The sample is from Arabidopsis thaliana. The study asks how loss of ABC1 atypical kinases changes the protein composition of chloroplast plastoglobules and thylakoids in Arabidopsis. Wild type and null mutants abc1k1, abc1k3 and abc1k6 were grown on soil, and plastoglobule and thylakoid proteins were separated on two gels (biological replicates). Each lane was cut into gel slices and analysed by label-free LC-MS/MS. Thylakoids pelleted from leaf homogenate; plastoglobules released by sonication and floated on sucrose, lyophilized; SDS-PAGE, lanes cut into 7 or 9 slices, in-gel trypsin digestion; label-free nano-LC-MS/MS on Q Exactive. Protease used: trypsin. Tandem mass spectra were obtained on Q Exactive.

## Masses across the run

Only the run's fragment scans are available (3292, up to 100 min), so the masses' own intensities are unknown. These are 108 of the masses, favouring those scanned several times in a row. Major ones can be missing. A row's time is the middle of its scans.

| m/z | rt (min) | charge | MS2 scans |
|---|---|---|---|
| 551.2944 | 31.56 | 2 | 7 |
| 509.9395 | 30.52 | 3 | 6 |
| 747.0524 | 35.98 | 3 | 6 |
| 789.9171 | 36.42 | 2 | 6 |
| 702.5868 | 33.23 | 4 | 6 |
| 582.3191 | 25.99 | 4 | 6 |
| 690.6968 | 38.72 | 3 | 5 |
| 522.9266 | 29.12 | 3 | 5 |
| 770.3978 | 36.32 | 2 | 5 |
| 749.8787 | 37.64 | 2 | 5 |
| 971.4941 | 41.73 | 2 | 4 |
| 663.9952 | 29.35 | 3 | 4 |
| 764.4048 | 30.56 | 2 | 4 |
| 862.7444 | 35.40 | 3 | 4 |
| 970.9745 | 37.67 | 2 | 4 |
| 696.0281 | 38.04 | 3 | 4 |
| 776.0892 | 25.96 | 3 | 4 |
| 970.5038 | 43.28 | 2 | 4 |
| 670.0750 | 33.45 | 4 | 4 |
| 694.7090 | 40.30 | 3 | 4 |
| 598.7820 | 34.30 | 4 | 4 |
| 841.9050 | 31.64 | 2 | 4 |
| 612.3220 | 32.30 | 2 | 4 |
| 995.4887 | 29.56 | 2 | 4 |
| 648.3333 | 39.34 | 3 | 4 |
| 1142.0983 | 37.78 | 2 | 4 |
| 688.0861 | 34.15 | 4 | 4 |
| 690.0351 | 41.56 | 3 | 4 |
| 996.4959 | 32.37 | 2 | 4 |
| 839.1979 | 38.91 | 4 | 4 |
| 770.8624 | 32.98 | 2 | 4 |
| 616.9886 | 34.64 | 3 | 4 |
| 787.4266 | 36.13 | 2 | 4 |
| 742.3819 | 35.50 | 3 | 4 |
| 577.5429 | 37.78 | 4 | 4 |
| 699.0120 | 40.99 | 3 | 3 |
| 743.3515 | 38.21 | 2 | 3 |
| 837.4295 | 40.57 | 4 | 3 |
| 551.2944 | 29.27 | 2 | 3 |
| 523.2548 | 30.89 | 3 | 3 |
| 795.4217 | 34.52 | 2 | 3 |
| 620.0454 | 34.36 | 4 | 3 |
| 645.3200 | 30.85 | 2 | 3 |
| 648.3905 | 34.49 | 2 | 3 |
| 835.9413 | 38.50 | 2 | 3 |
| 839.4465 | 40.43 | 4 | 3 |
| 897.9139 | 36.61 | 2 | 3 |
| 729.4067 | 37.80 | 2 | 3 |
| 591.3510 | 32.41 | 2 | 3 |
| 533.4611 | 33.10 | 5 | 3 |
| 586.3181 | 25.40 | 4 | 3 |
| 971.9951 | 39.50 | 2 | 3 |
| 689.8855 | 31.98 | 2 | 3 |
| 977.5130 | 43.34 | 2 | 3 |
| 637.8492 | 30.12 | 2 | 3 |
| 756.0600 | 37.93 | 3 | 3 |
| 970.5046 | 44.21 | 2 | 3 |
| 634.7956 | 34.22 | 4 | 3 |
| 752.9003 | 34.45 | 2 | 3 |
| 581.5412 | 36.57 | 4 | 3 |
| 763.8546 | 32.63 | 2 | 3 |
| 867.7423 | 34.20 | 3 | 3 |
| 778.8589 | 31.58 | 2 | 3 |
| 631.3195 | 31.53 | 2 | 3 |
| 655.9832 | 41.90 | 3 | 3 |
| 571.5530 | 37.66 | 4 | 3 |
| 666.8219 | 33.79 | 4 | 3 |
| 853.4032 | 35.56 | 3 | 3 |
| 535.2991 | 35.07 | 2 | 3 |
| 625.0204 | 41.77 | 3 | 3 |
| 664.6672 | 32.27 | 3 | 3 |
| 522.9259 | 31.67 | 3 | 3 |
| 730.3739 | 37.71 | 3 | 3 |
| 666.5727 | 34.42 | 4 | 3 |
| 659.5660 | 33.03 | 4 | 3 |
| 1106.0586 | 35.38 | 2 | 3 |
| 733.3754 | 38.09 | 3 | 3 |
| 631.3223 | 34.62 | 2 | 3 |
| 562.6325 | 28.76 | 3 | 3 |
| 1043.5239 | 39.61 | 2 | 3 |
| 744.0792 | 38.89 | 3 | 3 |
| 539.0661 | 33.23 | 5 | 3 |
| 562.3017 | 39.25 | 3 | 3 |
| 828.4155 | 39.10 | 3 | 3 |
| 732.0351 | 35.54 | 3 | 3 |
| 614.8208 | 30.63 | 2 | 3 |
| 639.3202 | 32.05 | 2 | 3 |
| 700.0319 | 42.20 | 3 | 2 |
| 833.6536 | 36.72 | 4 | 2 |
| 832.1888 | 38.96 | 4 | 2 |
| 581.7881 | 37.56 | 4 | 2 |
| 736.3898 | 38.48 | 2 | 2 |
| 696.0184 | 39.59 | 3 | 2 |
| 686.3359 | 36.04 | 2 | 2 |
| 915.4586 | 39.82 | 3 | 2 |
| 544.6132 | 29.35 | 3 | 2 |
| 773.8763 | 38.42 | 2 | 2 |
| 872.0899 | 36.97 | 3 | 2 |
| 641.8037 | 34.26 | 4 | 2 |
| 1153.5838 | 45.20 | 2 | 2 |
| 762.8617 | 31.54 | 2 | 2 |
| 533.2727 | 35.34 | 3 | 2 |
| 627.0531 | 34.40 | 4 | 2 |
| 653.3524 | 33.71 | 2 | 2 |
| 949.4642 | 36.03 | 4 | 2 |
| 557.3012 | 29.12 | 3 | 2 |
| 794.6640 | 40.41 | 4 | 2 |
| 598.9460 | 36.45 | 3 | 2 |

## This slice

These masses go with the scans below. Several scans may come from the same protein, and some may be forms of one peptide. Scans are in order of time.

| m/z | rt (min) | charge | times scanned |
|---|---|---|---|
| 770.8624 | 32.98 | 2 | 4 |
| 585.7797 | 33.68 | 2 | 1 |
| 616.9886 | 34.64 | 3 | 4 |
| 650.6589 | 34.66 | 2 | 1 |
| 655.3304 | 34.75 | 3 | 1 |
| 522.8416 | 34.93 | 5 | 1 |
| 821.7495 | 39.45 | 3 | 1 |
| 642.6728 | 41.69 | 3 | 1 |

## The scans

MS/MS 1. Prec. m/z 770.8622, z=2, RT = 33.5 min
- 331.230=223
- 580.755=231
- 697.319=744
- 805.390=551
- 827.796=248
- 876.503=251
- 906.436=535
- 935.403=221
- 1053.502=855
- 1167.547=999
Putative IDs: unassigned

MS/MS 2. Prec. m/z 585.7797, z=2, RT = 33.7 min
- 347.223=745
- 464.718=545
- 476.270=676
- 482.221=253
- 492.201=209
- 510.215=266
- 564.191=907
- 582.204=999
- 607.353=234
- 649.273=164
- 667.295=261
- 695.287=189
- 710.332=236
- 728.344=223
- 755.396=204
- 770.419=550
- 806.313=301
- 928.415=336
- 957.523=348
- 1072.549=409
Putative IDs: {"ELAEDIESLK with an aluminium ion in place of three protons (+23.958 Da); the site is not settled": 0.90}
From: Protein CURVATURE THYLAKOID 1A, chloroplastic (CURT1A, O04616)
Fragment assignments: 347.22 (y3), 464.72 (y8^2+), 476.27 (y4), 564.19 (b5-18), 582.20 (b5), 667.30 (a6), 695.29 (b6), 710.33 (y6-18), 728.34 (y6), 806.31 (b7-18), 928.42 (y8)

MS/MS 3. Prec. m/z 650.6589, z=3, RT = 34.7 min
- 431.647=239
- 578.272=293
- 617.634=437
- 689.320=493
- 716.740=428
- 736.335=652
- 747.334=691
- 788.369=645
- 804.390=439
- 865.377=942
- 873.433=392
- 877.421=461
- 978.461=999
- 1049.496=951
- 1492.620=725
Putative IDs: {"VPFISEDIALEC[+57.0215]EGKDK": 0.90}
From: Photosystem I reaction center subunit N, chloroplastic (PSAN, P49107)
Fragment assignments: 617.63 (y16^3+), 689.32 (internal PFISED), 736.34 (y6), 747.33 (y13^2+), 865.38 (y7), 877.42 (y15^2+), 978.46 (y8), 1049.50 (y9)

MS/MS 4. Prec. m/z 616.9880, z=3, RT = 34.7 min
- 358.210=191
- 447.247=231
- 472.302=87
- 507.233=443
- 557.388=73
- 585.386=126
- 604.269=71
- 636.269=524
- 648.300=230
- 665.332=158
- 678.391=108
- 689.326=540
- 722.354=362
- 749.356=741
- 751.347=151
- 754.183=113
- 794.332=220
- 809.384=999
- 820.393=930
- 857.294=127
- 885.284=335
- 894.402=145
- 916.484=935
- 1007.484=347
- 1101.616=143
Putative IDs: {"KVPFISEDIALEC[+57.0215]E[+14.0157]GK": 0.35}
From: Photosystem I reaction center subunit N, chloroplastic (PSAN, P49107), if the peptide is right
Fragment assignments: 557.39 (a5), 585.39 (b5), 636.27 (y5), 749.36 (y6), 820.39 (y7), 916.48 (b8)

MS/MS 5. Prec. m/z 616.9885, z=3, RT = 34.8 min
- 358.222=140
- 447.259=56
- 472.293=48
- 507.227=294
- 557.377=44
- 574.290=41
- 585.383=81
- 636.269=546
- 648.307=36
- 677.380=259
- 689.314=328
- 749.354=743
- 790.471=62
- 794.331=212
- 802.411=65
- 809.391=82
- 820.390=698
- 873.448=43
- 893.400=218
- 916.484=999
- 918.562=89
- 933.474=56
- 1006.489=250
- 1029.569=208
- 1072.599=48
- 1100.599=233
Putative IDs: {"KVPFISEDIALEC[+57.0215]E[+14.0157]GK": 0.35}
From: Photosystem I reaction center subunit N, chloroplastic (PSAN, P49107), if the peptide is right
Fragment assignments: 472.29 (b4), 507.23 (y4), 574.29 (y15^3+), 585.38 (b5), 636.27 (y5), 689.31 (internal PFISED), 749.35 (y6), 820.39 (y7), 916.48 (b8), 933.47 (y8), 1029.57 (b9), 1100.60 (b10)

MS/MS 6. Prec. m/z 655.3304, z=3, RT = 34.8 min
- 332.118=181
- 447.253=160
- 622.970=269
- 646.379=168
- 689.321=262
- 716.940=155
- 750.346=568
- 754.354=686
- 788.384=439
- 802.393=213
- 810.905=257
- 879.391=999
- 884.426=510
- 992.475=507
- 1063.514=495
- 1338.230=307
Relative to scan 3, this peptide measures about 14.01 Da heavier. Moved by the same mass, divided by the ion's charge: that scan's y6 to 750.35, y7 to 879.39, y8 to 992.48, y9 to 1063.51, y13^2+ to 754.35.
Putative IDs: {"VPFISEDIALEC[+57.0215]E[+14.0157]GKDK": 0.75, "VPFISEDIALEC[+57.0215]EGKD[+14.0157]K": 0.10}
From: Photosystem I reaction center subunit N, chloroplastic (PSAN, P49107)
Fragment assignments under the best match: 447.25 (y4), 689.32 (internal PFISED), 750.35 (y6), 754.35 (y13^2+), 788.38 (b7), 879.39 (y7), 884.43 (y15^2+), 992.48 (y8), 1063.51 (y9)

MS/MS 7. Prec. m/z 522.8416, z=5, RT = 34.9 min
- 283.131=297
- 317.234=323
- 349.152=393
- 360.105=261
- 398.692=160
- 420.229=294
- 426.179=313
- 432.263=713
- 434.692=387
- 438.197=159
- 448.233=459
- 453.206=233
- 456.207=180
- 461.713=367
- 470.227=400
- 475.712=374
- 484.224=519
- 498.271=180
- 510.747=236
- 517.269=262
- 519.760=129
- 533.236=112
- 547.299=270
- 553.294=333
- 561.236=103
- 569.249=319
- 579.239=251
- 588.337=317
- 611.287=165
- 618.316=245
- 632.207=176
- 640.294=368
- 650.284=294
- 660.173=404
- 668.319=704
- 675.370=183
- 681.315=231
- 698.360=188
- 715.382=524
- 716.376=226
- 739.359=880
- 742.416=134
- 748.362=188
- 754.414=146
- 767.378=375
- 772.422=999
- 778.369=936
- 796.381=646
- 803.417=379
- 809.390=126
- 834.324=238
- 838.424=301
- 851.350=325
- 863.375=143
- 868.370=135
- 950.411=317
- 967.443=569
Putative IDs: {"NNAGYPHNVVFDEDEIPSGVDVAK with an aluminium ion in place of three protons (+23.958 Da) (unlocalised)": 0.40}
From: Plastocyanin major isoform, chloroplastic (DRT112, P42699), if the peptide is right
Fragment assignments: 360.11 (internal DED), 398.69 (y8^2+), 426.18 (b8-17^2+), 434.69 (b8^2+), 438.20 (y4-18), 448.23 (internal PHNV), 456.21 (y4), 475.71 (b9-17^2+), 484.22 (b9^2+), 510.75 (y10-18^2+), 519.76 (y10^2+), 547.30 (internal PHNVV), 579.24 (internal PSGVD[+23.9581]V), 681.32 (y7-18), 778.37 (y8-18), 796.38 (y8), 851.35 (b15^2+), 868.37 (b8), 950.41 (b9-17), 967.44 (b9)

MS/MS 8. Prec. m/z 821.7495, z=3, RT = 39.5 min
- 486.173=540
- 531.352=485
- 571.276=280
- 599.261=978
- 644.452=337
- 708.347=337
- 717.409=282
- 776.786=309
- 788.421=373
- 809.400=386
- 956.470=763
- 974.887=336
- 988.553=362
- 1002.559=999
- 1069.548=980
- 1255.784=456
Putative IDs: {"SC[+71.0371]SHIPLFIYNEDNDIGTIIK": 0.35}
From: Rhodanese-like domain-containing protein 9, chloroplastic (STR9, O48529), if the peptide is right
Fragment assignments: 486.17 (b4), 531.35 (y5), 599.26 (b5), 809.40 (b7), 956.47 (b8), 1069.55 (b9)

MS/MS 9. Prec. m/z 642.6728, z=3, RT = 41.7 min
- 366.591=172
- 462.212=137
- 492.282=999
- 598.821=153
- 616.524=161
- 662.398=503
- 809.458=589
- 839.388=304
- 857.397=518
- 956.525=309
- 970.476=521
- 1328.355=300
Putative IDs: {"TVHNNFSGLFFGLPFTK": 0.90}
From: Rhodanese-like domain-containing protein 9, chloroplastic (STR9, O48529)
Fragment assignments: 492.28 (y4), 598.82 (y11-17^2+), 662.40 (y6), 809.46 (y7), 839.39 (b8-18), 857.40 (b8), 956.53 (y8), 970.48 (b9)

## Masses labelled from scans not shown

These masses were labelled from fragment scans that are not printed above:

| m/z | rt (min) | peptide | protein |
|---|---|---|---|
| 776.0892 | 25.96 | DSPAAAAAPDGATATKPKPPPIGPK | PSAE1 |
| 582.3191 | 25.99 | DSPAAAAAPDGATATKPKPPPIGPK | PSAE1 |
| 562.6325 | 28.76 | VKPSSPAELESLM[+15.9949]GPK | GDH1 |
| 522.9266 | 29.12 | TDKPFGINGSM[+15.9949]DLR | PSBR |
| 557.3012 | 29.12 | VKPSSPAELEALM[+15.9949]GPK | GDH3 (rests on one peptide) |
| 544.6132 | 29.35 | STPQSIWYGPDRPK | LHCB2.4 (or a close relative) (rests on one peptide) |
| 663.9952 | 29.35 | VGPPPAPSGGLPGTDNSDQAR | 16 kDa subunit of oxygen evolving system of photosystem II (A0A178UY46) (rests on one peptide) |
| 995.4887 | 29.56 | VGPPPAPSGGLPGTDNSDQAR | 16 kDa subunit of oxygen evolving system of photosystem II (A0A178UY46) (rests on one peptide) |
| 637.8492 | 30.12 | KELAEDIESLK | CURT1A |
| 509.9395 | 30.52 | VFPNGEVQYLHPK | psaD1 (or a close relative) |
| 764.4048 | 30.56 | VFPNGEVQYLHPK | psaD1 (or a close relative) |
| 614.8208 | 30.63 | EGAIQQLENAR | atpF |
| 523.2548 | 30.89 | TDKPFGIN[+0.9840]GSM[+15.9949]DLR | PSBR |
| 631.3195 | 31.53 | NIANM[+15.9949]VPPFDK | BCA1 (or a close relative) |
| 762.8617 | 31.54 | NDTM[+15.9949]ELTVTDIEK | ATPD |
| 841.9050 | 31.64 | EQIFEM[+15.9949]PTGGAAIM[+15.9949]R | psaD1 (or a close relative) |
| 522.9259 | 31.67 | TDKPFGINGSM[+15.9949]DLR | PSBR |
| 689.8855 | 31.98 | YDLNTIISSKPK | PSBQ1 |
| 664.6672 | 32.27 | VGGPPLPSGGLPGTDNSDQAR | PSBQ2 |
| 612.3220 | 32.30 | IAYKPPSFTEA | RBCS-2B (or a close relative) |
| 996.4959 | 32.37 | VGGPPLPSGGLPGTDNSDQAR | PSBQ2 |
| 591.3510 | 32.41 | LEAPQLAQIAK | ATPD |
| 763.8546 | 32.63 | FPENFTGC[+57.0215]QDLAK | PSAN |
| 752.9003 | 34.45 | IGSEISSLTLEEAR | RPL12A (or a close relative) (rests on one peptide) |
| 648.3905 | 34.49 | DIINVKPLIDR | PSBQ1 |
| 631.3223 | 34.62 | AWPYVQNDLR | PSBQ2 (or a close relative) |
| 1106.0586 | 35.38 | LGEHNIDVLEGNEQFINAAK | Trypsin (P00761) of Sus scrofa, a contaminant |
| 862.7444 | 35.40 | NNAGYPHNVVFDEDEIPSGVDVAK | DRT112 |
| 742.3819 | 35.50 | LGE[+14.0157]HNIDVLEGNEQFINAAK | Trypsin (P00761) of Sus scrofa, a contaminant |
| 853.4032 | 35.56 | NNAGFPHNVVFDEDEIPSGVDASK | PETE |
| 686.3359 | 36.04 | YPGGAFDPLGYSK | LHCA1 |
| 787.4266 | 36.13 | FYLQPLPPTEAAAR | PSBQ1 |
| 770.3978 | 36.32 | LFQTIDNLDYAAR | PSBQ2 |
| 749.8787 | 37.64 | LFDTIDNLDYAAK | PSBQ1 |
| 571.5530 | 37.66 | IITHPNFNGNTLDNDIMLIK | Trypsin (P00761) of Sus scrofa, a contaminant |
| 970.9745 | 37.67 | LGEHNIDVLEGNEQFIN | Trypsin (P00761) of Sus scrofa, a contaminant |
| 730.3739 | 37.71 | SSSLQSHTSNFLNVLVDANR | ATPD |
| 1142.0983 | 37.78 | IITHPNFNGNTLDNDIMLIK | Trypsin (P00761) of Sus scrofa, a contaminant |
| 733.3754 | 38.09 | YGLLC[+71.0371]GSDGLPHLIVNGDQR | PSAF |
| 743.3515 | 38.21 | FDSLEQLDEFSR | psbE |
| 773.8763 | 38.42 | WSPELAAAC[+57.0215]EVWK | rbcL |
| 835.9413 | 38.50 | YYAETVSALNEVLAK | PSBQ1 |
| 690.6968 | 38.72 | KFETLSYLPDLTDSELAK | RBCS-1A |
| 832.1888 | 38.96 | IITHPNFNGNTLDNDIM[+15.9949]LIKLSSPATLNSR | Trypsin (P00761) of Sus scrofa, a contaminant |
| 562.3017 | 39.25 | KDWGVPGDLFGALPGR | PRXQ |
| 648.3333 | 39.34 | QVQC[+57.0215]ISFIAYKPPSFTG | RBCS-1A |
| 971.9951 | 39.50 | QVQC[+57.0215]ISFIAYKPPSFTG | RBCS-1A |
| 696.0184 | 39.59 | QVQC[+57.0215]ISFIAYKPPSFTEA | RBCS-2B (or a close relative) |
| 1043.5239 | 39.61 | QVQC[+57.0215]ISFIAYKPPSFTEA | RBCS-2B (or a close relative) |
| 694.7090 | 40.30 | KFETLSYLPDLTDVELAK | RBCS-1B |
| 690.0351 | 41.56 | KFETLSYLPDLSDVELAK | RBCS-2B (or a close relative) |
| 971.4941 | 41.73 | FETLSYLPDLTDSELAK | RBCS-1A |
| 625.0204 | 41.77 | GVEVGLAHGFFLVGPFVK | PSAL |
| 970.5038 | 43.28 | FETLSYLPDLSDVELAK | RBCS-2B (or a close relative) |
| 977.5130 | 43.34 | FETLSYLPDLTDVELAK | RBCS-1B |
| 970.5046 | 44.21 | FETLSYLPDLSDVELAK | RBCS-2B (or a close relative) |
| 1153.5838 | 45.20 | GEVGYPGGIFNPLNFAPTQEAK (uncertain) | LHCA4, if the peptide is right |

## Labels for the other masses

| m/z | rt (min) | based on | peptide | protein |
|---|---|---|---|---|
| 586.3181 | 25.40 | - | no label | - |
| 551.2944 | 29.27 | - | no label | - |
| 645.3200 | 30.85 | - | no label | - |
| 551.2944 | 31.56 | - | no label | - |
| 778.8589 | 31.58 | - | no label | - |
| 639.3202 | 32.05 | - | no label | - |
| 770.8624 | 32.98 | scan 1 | no label | - |
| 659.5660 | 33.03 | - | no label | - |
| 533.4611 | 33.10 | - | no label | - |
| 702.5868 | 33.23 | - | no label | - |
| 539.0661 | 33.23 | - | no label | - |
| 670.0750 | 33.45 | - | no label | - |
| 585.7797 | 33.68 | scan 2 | ELAEDIESLK + an aluminium ion in place of three protons (+23.958 Da) (site open) | CURT1A |
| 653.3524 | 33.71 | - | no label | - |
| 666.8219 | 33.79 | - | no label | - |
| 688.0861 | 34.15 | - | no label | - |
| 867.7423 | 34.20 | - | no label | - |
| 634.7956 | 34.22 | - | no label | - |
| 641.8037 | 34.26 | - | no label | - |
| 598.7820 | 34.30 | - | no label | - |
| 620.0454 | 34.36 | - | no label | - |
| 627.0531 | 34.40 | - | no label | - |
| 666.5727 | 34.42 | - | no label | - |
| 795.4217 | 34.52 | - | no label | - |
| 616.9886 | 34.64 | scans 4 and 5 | KVPFISEDIALEC[+57.0215]E[+14.0157]GK (only a guess) | PSAN, if the peptide is right |
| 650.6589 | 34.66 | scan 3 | VPFISEDIALEC[+57.0215]EGKDK | PSAN |
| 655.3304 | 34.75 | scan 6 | VPFISEDIALEC[+57.0215]E[+14.0157]GKDK (site uncertain) | PSAN |
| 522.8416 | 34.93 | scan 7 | NNAGYPHNVVFDEDEIPSGVDVAK + an aluminium ion in place of three protons (+23.958 Da) (site open) (only a guess) | DRT112, if the peptide is right |
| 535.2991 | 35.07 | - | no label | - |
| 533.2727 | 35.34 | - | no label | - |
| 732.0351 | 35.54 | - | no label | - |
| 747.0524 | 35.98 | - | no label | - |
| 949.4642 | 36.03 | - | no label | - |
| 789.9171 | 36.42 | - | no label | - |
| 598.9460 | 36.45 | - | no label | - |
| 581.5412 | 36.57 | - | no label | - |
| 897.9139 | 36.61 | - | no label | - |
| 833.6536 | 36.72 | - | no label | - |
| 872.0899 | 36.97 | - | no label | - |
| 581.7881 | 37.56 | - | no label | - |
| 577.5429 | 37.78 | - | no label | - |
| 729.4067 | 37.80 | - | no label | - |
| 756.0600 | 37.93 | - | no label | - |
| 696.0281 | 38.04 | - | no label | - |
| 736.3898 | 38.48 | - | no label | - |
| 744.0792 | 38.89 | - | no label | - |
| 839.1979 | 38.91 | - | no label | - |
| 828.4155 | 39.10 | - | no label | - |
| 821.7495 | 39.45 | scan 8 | SC[+71.0371]SHIPLFIYNEDNDIGTIIK (only a guess) | STR9, if the peptide is right |
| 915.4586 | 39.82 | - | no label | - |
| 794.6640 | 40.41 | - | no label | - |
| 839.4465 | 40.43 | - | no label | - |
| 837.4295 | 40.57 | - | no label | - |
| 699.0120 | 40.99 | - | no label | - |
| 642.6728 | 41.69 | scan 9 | TVHNNFSGLFFGLPFTK | STR9 |
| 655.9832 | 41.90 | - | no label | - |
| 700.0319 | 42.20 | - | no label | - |